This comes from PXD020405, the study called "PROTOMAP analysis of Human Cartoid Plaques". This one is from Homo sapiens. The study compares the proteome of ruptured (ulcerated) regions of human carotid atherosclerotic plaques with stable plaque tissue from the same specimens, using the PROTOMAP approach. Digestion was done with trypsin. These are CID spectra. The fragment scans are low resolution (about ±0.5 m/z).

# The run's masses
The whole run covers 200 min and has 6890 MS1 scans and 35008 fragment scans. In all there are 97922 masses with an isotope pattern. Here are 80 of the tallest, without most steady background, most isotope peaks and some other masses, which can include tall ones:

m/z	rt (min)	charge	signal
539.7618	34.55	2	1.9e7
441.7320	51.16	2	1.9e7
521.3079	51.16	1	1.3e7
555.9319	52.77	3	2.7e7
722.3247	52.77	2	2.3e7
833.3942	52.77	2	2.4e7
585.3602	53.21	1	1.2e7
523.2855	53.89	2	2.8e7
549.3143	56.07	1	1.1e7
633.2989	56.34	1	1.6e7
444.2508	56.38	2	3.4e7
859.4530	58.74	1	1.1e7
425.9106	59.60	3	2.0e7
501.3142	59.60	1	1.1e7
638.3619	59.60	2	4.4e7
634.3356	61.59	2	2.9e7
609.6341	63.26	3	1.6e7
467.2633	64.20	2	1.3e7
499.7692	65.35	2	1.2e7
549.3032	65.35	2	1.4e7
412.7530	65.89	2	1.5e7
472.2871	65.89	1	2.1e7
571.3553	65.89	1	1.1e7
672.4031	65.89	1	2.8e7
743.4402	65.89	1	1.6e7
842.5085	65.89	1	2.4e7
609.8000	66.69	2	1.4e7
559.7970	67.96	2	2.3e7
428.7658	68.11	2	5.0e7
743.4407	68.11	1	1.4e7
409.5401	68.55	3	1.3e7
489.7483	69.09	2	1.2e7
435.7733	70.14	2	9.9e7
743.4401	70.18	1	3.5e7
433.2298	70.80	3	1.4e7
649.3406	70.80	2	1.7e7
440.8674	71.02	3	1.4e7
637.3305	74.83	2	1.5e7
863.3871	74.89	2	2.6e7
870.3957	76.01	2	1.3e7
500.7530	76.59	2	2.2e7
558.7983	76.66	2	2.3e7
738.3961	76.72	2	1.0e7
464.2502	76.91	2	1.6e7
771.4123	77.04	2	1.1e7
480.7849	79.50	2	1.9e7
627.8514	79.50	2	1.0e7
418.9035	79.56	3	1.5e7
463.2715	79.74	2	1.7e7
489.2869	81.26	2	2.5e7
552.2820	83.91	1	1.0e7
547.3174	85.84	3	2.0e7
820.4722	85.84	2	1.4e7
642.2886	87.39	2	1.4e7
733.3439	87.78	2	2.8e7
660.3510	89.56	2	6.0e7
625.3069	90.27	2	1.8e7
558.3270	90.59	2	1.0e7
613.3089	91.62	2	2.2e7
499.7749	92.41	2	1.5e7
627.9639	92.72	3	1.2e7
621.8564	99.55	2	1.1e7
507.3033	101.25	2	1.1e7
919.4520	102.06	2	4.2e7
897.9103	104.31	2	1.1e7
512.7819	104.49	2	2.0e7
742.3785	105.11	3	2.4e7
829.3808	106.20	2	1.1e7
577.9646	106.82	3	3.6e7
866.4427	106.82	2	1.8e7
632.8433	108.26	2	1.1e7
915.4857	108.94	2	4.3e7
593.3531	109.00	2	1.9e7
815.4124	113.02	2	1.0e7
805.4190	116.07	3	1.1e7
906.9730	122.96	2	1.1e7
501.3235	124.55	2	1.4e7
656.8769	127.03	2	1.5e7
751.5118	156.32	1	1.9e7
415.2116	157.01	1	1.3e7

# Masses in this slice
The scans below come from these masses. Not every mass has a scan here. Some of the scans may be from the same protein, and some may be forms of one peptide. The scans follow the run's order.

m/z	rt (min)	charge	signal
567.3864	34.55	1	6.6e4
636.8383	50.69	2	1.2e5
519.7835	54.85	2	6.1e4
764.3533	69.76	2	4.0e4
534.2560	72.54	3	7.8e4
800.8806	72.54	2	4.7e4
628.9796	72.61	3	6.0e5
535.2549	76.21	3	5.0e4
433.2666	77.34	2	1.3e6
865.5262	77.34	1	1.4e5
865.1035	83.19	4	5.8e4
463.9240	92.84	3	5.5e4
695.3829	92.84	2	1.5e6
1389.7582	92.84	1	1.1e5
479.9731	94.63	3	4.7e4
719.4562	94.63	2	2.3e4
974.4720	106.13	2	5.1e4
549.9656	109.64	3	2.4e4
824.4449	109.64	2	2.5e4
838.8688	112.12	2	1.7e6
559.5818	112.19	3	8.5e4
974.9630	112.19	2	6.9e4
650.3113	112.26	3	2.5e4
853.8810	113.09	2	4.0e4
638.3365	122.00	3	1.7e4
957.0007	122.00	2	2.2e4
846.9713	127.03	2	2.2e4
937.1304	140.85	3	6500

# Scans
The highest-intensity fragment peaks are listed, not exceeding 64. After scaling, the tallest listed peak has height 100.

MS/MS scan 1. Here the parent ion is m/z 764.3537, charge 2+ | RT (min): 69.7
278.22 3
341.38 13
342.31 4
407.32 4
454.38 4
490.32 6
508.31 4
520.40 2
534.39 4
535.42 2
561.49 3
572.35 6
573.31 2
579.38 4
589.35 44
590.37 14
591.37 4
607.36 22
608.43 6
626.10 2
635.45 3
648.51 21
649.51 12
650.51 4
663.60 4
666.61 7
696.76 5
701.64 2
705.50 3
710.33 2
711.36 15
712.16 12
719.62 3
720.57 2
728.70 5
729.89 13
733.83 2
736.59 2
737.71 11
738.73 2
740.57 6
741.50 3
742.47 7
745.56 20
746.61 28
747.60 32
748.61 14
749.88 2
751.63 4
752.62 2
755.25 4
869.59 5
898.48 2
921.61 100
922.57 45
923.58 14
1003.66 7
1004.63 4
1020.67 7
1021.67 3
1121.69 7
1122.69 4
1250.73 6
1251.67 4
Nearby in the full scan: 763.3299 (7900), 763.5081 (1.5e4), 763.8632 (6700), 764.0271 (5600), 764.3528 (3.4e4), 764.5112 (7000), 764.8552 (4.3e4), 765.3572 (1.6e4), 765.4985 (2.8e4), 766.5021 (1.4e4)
Candidate: NYETVPC(pam)DSTISK - more likely than not, 70%; anything else - less likely, 30%
Ion assignments: 278.22 [b2], 407.32 [b3], 490.32 [b4-H2O], 508.31 [b4], 561.49 [y10^2+], 579.38 [a5], 589.35 [b5-H2O], 607.36 [b5], 608.43 [b5 iso1], 921.61 [y8], 922.57 [y8 iso1], 1003.66 [y9-NH3], 1004.63 [y9-NH3 iso1], 1020.67 [y9], 1021.67 [y9 iso1], 1121.69 [y10], 1122.69 [y10 iso1], 1250.73 [y11], 1251.67 [y11 iso1]

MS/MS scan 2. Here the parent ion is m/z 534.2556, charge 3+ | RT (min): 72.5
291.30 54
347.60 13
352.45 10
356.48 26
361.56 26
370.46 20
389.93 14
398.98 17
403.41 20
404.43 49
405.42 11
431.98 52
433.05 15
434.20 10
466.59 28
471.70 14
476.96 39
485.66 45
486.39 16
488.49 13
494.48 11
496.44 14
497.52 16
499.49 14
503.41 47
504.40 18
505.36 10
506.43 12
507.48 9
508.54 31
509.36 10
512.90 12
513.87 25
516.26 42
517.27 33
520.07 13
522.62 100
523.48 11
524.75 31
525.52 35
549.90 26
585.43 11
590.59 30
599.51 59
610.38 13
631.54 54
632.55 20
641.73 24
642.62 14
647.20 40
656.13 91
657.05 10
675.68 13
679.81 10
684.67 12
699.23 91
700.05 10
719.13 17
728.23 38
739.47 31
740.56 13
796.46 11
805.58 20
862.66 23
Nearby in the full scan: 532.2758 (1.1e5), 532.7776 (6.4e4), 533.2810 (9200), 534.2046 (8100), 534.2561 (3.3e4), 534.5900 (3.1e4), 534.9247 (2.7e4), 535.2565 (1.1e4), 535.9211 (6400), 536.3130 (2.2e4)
Candidate: GGHWATEGC(pam)QVLGSK - highly likely, 90%
Ion assignments: 291.30 [y3], 370.46 [b7^2+], 398.98 [b8^2+], 403.41 [y7^2+], 404.43 [y4], 405.42 [y4 iso1], 431.98 [y8^2+], 496.44 [y9^2+ or y13^3+], 503.41 [y5], 504.40 [y5 iso1], 549.90 [b10^2+], 599.51 [b11^2+], 610.38 [b6], 631.54 [y6], 632.55 [y6 iso1], 656.13 [b12^2+], 675.68 [y12^2+ or b13-H2O^2+], 684.67 [b13^2+], 728.23 [b14^2+], 739.47 [b7], 740.56 [b7 iso1], 796.46 [b8], 805.58 [y7], 862.66 [y8]

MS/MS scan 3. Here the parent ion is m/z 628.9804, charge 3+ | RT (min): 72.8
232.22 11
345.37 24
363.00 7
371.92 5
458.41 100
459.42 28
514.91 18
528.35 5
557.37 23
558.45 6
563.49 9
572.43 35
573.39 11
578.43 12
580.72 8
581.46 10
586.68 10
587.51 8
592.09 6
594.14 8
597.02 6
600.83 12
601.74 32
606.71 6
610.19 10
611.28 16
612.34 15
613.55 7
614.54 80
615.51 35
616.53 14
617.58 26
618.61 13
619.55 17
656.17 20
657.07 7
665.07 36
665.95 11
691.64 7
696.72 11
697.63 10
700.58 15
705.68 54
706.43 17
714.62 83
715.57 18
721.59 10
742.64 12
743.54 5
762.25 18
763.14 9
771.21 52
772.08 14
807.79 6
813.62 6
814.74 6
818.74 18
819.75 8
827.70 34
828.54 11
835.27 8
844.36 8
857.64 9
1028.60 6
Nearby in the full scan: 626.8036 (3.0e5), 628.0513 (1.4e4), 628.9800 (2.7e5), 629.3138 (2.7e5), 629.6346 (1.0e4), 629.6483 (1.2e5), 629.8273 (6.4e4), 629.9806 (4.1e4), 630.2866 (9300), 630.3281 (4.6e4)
Candidate: N(deam)GNGGPGPYVGQAGTATLPR - less likely, 20%; NGN(deam)GGPGPYVGQAGTATLPR - less likely, 15%; anything else - more likely than not, 65%
Localization is not certain.
Ion assignments for the first candidate: 557.37 [y5], 558.45 [y5 iso1], 614.54 [b14^2+], 617.58 [y12^2+], 665.07 [b15^2+], 700.58 [b16^2+], 771.21 [y16^2+]

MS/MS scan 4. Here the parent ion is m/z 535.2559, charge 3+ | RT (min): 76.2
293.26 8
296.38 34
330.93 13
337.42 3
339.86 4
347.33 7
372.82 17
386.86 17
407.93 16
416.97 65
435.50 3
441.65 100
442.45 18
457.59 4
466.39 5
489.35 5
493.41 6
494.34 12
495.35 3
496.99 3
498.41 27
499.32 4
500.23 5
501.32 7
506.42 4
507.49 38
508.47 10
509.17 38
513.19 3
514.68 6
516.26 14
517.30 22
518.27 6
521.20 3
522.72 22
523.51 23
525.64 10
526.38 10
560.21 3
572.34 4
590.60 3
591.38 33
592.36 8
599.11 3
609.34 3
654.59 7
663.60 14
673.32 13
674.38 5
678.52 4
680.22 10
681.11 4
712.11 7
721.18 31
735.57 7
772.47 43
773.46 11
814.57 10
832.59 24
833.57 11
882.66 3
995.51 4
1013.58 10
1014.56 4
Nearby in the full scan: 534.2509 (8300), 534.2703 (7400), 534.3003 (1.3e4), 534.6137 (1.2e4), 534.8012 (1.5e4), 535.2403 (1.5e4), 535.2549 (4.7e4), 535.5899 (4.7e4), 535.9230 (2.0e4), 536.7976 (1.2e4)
Candidate: RDQEGSVGPSDFGPR - about even, 60%; anything else - about even, 40%
Ion assignments: 296.38 [y5^2+], 386.86 [b7^2+], 407.93 [y8-H2O^2+], 416.97 [y8^2+], 466.39 [y9^2+], 498.41 [b10-H2O^2+], 507.49 [b10^2+], 591.38 [y5], 592.36 [y5 iso1], 673.32 [b6], 674.38 [b6 iso1], 678.52 [y6], 772.47 [b7], 773.46 [b7 iso1], 832.59 [y8], 833.57 [y8 iso1], 995.51 [b10-H2O], 1013.58 [b10], 1014.56 [b10 iso1]

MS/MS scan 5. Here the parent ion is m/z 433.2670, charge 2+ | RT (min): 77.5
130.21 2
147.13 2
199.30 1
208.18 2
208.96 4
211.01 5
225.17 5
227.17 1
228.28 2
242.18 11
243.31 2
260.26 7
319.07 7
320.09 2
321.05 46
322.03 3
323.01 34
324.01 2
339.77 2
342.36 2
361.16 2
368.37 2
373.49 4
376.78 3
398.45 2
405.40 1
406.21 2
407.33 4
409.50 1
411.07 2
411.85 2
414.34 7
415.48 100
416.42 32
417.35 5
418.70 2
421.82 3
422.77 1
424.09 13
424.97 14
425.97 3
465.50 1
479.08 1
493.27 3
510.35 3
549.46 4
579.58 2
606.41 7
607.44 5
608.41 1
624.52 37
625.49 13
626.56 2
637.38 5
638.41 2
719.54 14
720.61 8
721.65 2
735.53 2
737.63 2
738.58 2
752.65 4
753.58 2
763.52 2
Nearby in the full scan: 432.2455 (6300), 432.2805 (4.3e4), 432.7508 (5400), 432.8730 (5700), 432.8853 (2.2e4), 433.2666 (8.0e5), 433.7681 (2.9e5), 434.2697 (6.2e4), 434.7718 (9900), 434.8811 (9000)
Candidate: QLNHLLK - highly likely, 90%; NLHQLLK - less likely, 5%
Another sequence also explains some of the peaks.
Ion assignments for the first candidate: 147.13 [y1], 225.17 [b2-NH3], 242.18 [b2], 260.26 [y2], 373.49 [y3], 424.09 [precursor-H2O^2+], 493.27 [b4], 510.35 [y4], 606.41 [b5], 624.52 [y5], 625.49 [y5 iso1], 719.54 [b6], 737.63 [y6]

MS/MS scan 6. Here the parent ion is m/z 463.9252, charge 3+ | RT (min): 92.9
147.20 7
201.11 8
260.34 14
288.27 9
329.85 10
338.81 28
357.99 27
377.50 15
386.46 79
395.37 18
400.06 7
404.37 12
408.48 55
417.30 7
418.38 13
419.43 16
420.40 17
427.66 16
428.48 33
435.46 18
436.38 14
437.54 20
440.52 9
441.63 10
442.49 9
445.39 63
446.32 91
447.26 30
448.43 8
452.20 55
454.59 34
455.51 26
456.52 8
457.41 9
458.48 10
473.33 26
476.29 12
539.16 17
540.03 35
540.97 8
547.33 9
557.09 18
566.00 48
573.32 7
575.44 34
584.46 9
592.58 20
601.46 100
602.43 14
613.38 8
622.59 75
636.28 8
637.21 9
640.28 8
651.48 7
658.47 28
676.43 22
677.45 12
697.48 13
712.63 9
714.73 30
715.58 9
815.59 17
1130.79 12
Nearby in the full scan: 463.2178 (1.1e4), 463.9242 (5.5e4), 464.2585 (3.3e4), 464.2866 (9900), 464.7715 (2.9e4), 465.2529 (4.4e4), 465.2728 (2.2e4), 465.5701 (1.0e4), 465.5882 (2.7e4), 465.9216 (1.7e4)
Candidate: TSSAEVTIQNVIK - almost certain, 99%
Ion assignments: 147.20 [y1], 260.34 [y2], 288.27 [b6^2+], 329.85 [b7-H2O^2+], 338.81 [b7^2+], 357.99 [y6^2+], 386.46 [b8-H2O^2+], 395.37 [b8^2+], 408.48 [y7^2+], 473.33 [y4], 476.29 [b5], 557.09 [b11-H2O^2+], 566.00 [b11^2+], 575.44 [b6], 584.46 [y5-NH3], 592.58 [y11-H2O^2+], 601.46 [y5], 602.43 [y5 iso1], 613.38 [b12-H2O^2+], 622.59 [b12^2+], 676.43 [b7], 677.45 [b7 iso1], 714.73 [y6], 715.58 [y6 iso1], 815.59 [y7], 1130.79 [b11]

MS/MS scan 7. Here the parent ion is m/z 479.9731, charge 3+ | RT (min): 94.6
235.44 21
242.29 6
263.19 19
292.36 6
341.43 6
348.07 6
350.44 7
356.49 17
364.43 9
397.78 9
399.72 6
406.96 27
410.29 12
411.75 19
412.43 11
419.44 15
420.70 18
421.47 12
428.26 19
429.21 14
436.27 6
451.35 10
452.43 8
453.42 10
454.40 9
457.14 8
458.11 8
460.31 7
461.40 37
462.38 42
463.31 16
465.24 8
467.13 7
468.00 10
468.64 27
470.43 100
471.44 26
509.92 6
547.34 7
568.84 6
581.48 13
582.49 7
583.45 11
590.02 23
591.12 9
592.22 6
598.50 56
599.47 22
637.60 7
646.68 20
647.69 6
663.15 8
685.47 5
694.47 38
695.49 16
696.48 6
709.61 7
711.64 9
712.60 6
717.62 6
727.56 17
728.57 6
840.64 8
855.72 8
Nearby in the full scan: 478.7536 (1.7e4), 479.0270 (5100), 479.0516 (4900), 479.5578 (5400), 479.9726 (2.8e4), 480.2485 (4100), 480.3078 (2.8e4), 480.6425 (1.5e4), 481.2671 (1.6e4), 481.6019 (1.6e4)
Candidate: IKVIEGSLQPIIK - almost certain, 99%
Ion assignments: 292.36 [b5^2+], 341.43 [b3], 356.49 [y6^2+], 364.43 [b7^2+], 420.70 [b8^2+], 428.26 [y8^2+], 453.42 [y4-NH3], 470.43 [y4], 471.44 [y4 iso1], 583.45 [b5], 590.02 [b11^2+ or y11-H2O^2+], 598.50 [y5], 599.47 [y5 iso1], 646.68 [b12^2+], 663.15 [y12^2+], 711.64 [y6], 727.56 [b7], 728.57 [b7 iso1], 840.64 [b8], 855.72 [y8]

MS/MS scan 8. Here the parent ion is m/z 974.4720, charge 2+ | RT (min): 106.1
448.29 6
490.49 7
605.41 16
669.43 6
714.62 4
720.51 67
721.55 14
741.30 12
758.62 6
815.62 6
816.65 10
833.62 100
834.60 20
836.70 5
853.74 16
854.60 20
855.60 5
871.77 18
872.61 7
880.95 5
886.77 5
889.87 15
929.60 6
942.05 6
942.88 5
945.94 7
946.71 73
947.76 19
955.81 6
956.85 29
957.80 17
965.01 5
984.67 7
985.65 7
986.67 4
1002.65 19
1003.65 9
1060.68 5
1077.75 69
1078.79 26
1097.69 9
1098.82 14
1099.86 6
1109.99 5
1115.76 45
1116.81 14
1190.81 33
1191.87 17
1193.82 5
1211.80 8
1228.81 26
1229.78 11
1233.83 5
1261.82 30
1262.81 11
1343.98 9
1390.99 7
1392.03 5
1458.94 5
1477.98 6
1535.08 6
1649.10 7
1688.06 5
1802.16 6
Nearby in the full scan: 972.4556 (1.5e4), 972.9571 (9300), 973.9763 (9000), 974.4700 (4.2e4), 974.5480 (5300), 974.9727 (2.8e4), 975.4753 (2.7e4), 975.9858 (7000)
Candidate: AVENGSEALMILDDQTNK - almost certain, 99%
Ion assignments: 490.49 [y4], 605.41 [y5], 669.43 [b7-H2O], 720.51 [y6], 721.55 [y6 iso1], 758.62 [b8], 815.62 [y7-H2O], 833.62 [y7], 834.60 [y7 iso1], 853.74 [b9-H2O], 854.60 [b9-NH3], 855.60 [b9-NH3 iso1], 871.77 [b9], 872.61 [b9 iso1], 889.87 [y16^2+], 929.60 [y8-NH3], 946.71 [y8], 947.76 [y8 iso1], 984.67 [b10-H2O], 1002.65 [b10], 1003.65 [b10 iso1], 1060.68 [y9-NH3], 1077.75 [y9], 1078.79 [y9 iso1], 1097.69 [b11-H2O], 1098.82 [b11-NH3], 1099.86 [b11-NH3 iso1], 1115.76 [b11], 1116.81 [b11 iso1], 1190.81 [y10], 1191.87 [y10 iso1], 1211.80 [b12-NH3], 1228.81 [b12], 1229.78 [b12 iso1], 1261.82 [y11], 1262.81 [y11 iso1], 1343.98 [b13], 1390.99 [y12], 1392.03 [y12 iso1], 1458.94 [b14], 1477.98 [y13], 1649.10 [y15], 1688.06 [b16], 1802.16 [b17]

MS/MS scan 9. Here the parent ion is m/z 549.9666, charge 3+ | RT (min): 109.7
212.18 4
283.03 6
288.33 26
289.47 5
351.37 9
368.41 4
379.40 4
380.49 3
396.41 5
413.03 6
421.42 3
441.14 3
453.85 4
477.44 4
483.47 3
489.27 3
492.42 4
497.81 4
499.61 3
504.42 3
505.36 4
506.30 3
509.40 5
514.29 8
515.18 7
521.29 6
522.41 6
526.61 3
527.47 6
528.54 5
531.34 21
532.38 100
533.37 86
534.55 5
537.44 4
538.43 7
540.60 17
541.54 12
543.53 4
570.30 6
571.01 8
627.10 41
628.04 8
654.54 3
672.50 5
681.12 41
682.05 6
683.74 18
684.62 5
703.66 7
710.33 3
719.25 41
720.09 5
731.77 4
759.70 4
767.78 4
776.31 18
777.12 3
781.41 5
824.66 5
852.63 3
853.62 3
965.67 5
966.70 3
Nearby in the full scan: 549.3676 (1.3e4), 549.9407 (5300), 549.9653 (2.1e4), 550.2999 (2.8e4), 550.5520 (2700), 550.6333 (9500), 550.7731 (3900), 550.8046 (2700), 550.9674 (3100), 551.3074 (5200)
Candidate: PNAIISVEGINHDIR - almost certain, 99%
Ion assignments: 212.18 [b2], 288.33 [y2], 396.41 [b4], 477.44 [y8^2+], 509.40 [b5], 540.60 [y4], 627.10 [y11^2+], 654.54 [y5], 681.12 [b13^2+], 683.74 [y12^2+], 719.25 [y13^2+], 776.31 [y14^2+]

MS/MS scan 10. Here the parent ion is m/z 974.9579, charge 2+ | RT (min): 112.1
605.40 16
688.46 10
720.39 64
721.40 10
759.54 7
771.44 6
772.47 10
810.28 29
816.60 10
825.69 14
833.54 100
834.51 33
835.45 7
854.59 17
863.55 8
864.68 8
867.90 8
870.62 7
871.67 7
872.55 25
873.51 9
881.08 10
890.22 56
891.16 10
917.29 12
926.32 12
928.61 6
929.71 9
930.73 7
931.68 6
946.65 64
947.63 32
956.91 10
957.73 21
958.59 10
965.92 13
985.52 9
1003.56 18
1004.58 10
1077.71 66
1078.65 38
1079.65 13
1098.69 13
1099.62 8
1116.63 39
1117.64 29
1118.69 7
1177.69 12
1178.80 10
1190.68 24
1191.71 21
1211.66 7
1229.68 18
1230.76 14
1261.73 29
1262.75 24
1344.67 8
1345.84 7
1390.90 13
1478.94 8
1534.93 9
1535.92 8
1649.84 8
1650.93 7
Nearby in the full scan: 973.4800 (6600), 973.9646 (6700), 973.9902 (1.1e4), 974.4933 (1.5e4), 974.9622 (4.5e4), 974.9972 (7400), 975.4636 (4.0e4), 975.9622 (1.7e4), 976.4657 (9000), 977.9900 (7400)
Relative to scan 8, this peptide measures about 0.97 Da heavier. Recurring here: that scan's y6, y7, y8, y9, y10, y11, y12 and y16^2+.
Candidate: AVEN(deam)GSEALMILDDQTNK - highly likely, 90%
Ion assignments: 605.40 [y5], 688.46 [b7], 720.39 [y6], 721.40 [y6 iso1], 816.60 [y15-H2O^2+ or y7-NH3], 825.69 [y15^2+], 833.54 [y7], 834.51 [y7 iso1], 872.55 [b9], 873.51 [b9 iso1], 890.22 [y16^2+], 928.61 [y8-H2O], 946.65 [y8], 947.63 [y8 iso1], 965.92 [precursor-H2O^2+], 985.52 [b10-H2O], 1003.56 [b10], 1004.58 [b10 iso1], 1077.71 [y9], 1078.65 [y9 iso1], 1098.69 [b11-H2O], 1116.63 [b11], 1117.64 [b11 iso1], 1190.68 [y10], 1191.71 [y10 iso1], 1211.66 [b12-H2O], 1229.68 [b12], 1230.76 [b12 iso1], 1261.73 [y11], 1262.75 [y11 iso1], 1344.67 [b13], 1345.84 [b13 iso1], 1390.90 [y12], 1534.93 [y14], 1535.92 [y14 iso1], 1649.84 [y15], 1650.93 [y15 iso1]

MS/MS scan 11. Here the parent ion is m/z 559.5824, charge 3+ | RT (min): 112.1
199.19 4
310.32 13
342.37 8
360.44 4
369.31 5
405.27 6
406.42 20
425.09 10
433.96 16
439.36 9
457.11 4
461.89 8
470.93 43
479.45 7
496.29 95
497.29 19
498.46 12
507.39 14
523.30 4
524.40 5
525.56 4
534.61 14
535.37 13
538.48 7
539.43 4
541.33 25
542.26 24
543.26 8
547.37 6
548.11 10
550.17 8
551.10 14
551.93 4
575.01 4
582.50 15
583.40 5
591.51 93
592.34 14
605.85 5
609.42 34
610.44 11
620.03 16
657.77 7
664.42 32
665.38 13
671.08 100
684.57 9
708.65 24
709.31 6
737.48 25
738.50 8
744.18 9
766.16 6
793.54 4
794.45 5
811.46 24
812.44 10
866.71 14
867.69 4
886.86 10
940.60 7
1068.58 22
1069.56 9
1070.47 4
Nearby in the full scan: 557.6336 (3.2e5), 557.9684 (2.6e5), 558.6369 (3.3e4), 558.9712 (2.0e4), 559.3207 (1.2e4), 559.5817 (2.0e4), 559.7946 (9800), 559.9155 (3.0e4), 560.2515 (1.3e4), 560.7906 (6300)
Candidate: DEDFMVEFSETSLK - highly likely, 90%
Ion assignments: 342.37 [b3-H2O], 360.44 [b3], 406.42 [y7^2+], 425.09 [b7-H2O^2+], 433.96 [b7^2+], 470.93 [y8^2+], 507.39 [b4 or b8^2+], 551.10 [b9^2+], 664.42 [y6], 665.38 [y6 iso1], 737.48 [b6], 738.50 [b6 iso1], 766.16 [b13^2+], 793.54 [y7-H2O], 811.46 [y7], 812.44 [y7 iso1], 940.60 [y8]

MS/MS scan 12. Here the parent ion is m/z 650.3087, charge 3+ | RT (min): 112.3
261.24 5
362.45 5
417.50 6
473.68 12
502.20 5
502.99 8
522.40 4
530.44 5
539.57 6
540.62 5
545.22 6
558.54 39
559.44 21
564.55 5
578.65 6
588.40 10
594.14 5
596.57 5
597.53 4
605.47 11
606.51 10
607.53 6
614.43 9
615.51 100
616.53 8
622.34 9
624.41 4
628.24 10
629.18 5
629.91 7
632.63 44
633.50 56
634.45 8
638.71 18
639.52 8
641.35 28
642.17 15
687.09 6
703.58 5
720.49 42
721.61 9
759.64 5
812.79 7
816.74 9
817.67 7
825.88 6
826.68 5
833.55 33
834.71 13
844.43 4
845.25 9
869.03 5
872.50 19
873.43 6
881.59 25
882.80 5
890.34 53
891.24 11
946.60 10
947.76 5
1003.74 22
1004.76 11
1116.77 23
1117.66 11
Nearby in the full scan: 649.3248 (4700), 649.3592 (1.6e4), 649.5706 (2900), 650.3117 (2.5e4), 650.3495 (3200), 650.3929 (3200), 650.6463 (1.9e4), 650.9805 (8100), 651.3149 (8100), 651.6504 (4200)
The same neutral mass as scan 10, at another charge and at about the same time. Shared peaks include that scan's b9, b10, b11, y5, y6, y7, y8 and y16^2+.
Candidate: AVEN(deam)GSEALMILDDQTNK - highly likely, 90%
Ion assignments: 261.24 [y2], 362.45 [y3], 417.50 [y7^2+], 530.44 [y9-H2O^2+], 539.57 [y9^2+], 588.40 [y5-NH3], 605.47 [y5], 615.51 [b12^2+], 720.49 [y6], 721.61 [y6 iso1], 816.74 [y15-H2O^2+], 833.55 [y7], 834.71 [y7 iso1], 845.25 [b16^2+], 872.50 [b9], 873.43 [b9 iso1], 890.34 [y16^2+], 946.60 [y8], 947.76 [y8 iso1], 1003.74 [b10], 1004.76 [b10 iso1], 1116.77 [b11], 1117.66 [b11 iso1]

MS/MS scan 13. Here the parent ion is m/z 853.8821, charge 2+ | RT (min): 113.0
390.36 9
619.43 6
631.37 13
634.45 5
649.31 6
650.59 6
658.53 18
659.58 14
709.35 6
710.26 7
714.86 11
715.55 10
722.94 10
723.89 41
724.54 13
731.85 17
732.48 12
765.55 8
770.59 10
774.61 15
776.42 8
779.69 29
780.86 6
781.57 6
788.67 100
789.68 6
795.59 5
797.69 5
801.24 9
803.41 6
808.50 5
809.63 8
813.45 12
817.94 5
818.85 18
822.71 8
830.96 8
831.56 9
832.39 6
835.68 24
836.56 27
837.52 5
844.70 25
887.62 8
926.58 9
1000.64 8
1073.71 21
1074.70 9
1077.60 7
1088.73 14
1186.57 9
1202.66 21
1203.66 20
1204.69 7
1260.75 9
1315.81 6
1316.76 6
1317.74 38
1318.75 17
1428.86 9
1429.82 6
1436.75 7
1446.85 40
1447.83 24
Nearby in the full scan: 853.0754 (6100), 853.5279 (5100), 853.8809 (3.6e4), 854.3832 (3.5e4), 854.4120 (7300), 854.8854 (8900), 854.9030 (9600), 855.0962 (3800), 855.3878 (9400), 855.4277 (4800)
Candidate: FIEGGDGHLFEDEEI - almost certain, 99%
Ion assignments: 390.36 [y3 or b3], 619.43 [b6], 634.45 [y5], 658.53 [b7-H2O], 723.89 [y13^2+ or b13^2+], 781.57 [y6], 788.67 [b14^2+], 795.59 [b8-H2O], 813.45 [b8], 926.58 [b9], 1073.71 [b10], 1074.70 [b10 iso1], 1088.73 [y9], 1202.66 [b11], 1260.75 [y11], 1317.74 [y12], 1318.75 [y12 iso1], 1428.86 [b13-H2O or y13-H2O], 1446.85 [y13], 1447.83 [y13 iso1]

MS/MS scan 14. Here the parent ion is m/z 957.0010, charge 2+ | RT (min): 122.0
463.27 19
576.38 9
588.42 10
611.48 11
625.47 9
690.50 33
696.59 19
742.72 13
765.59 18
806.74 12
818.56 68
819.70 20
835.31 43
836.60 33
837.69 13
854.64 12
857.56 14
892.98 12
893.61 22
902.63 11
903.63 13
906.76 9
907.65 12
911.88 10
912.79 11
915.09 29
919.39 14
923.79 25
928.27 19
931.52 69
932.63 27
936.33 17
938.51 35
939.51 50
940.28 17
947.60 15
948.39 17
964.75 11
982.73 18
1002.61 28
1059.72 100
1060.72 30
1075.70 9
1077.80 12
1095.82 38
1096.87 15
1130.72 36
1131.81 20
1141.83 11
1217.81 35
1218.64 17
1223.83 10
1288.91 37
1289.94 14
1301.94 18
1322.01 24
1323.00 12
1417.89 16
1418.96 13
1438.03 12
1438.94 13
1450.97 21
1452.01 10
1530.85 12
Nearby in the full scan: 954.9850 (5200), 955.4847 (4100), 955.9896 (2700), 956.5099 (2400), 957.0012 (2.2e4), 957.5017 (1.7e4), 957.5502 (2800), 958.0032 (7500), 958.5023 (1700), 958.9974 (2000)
Candidate: TPAILEASAGAIQNLC(cam)AGR - almost certain, 99%
Ion assignments: 463.27 [y4], 576.38 [y5], 625.47 [b6], 690.50 [y6], 696.59 [b7], 765.59 [b8-H2O], 818.56 [y7], 819.70 [y7 iso1], 836.60 [b9-H2O], 837.69 [b9-H2O iso1], 854.64 [b9], 893.61 [b10-H2O], 906.76 [y18^2+], 931.52 [y8], 932.63 [y8 iso1], 948.39 [precursor-H2O^2+], 964.75 [b11-H2O], 982.73 [b11], 1002.61 [y9], 1059.72 [y10], 1060.72 [y10 iso1], 1077.80 [b12-H2O], 1095.82 [b12], 1096.87 [b12 iso1], 1130.72 [y11], 1131.81 [y11 iso1], 1217.81 [y12], 1218.64 [y12 iso1], 1223.83 [b13], 1288.91 [y13], 1289.94 [y13 iso1], 1417.89 [y14], 1418.96 [y14 iso1], 1450.97 [b15], 1452.01 [b15 iso1], 1530.85 [y15]

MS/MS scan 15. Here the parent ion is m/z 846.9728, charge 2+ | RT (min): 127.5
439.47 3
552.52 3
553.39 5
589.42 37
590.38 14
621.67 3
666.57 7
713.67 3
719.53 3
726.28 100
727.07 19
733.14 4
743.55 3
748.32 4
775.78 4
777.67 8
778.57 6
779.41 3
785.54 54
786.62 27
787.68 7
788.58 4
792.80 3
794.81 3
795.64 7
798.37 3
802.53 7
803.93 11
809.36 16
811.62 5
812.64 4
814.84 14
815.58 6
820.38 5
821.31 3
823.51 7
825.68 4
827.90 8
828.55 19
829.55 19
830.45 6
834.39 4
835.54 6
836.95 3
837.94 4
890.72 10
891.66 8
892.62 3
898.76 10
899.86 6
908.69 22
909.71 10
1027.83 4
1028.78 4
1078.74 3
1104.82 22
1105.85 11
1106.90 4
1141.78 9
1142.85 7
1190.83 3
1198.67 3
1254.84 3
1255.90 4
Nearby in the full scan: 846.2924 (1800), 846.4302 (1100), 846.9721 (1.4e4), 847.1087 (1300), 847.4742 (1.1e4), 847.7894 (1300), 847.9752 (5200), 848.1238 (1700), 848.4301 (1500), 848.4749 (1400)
Candidate: EIPVLNELPVPM(ox)VAR - almost certain, 99%
Ion assignments: 439.47 [b4], 552.52 [b5], 589.42 [y5], 590.38 [y5 iso1], 666.57 [b6], 726.28 [y13^2+], 785.54 [y7], 786.62 [y7 iso1], 795.64 [b7], 890.72 [b8-H2O], 898.76 [y8], 899.86 [y8 iso1], 908.69 [b8], 909.71 [b8 iso1], 1027.83 [y9], 1104.82 [b10], 1105.85 [b10 iso1], 1141.78 [y10], 1142.85 [y10 iso1], 1254.84 [y11]

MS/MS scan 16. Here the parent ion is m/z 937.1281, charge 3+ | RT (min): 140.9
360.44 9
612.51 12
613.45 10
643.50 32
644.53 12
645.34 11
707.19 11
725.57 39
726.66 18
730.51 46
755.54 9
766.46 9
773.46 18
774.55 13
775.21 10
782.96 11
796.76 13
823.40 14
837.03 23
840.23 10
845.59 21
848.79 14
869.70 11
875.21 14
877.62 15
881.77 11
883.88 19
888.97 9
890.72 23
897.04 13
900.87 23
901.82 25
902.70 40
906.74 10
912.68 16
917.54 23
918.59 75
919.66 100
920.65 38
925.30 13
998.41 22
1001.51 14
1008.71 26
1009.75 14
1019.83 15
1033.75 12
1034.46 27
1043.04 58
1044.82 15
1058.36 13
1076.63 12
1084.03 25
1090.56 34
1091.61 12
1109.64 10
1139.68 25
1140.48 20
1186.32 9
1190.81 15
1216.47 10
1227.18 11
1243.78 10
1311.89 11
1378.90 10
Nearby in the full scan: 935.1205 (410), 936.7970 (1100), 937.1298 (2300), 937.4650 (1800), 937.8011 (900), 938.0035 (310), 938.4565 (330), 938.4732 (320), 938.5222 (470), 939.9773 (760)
Candidate: VEQIAAIAQELN(deam)ELDYYDSPSVNAR - about even, 55%; VEQIAAIAQ(deam)ELNELDYYDSPSVNAR - less likely, 20%; VEQIAAIAQELNELDYYDSPSVNAR at M+1 - less likely, 10%; anything else - less likely, 15%
Ion assignments for the first candidate: 360.44 [y3], 612.51 [b6], 643.50 [y6], 644.53 [y6 iso1], 725.57 [b7], 726.66 [b7 iso1], 730.51 [y7], 845.59 [y8], 901.82 [b16^2+], 1008.71 [y9], 1009.75 [y9 iso1], 1043.04 [y18^2+], 1227.18 [y22^2+]

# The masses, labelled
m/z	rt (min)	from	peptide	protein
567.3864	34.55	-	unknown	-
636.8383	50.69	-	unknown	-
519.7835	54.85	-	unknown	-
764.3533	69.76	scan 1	NYETVPC(pam)DSTISK (uncertain)	ADGRG6, if the peptide is right
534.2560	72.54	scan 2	GGHWATEGC(pam)QVLGSK	ADGRE5
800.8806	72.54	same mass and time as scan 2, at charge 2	GGHWATEGC(pam)QVLGSK	ADGRE5
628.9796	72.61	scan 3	N(deam)GNGGPGPYVGQAGTATLPR (only a guess)	CTNND1, if the peptide is right
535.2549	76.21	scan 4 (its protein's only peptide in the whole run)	RDQEGSVGPSDFGPR (uncertain)	MLXIPL, if the peptide is right (rests on one peptide)
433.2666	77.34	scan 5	QLNHLLK	ZGRF1 (or a close relative)
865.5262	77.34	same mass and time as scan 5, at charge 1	QLNHLLK	ZGRF1 (or a close relative)
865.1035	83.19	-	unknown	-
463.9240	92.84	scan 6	TSSAEVTIQNVIK	ADGRE5
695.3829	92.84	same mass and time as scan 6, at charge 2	TSSAEVTIQNVIK	ADGRE5
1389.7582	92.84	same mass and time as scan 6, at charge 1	TSSAEVTIQNVIK	ADGRE5
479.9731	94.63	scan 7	IKVIEGSLQPIIK	POSTN
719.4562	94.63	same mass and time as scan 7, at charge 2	IKVIEGSLQPIIK	POSTN
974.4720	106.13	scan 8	AVENGSEALMILDDQTNK	DAB2
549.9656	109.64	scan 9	PNAIISVEGINHDIR	CPXM2
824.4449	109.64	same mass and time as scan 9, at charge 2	PNAIISVEGINHDIR	CPXM2
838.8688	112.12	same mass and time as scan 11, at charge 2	DEDFMVEFSETSLK	ZGRF1
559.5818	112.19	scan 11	DEDFMVEFSETSLK	ZGRF1
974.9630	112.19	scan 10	AVEN(deam)GSEALMILDDQTNK	DAB2
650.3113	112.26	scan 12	AVEN(deam)GSEALMILDDQTNK	DAB2
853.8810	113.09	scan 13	FIEGGDGHLFEDEEI	POSTN
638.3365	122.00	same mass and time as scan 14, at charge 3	TPAILEASAGAIQNLC(cam)AGR	CTNND1
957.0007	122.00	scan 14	TPAILEASAGAIQNLC(cam)AGR	CTNND1
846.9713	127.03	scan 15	EIPVLNELPVPM(ox)VAR	CPXM2
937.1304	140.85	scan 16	VEQIAAIAQELN(deam)ELDYYDSPSVNAR (modification uncertain)	ACTN1

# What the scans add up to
- Scans 2 and 6: 2 peptides of Adhesion G protein-coupled receptor E5 (ADGRE5, P48960). These scans cover residues 291-303 and 505-519 of its 835 residues.
- Scans 5 and 11: 2 peptides of 5'-3' DNA helicase ZGRF1 (ZGRF1, Q86YA3). These scans cover residues 1015-1028 and 2072-2078 of its 2104 residues. 1 of the peptides could also come from a close relative.
- Scans 7 and 13: 2 peptides of Periostin (POSTN, Q15063). These scans cover residues 682-694 and 790-804 of its 836 residues.
- Scans 9 and 15: 2 peptides of Inactive carboxypeptidase-like protein X2 (CPXM2, Q8N436). These scans cover residues 255-269 and 657-671 of its 756 residues.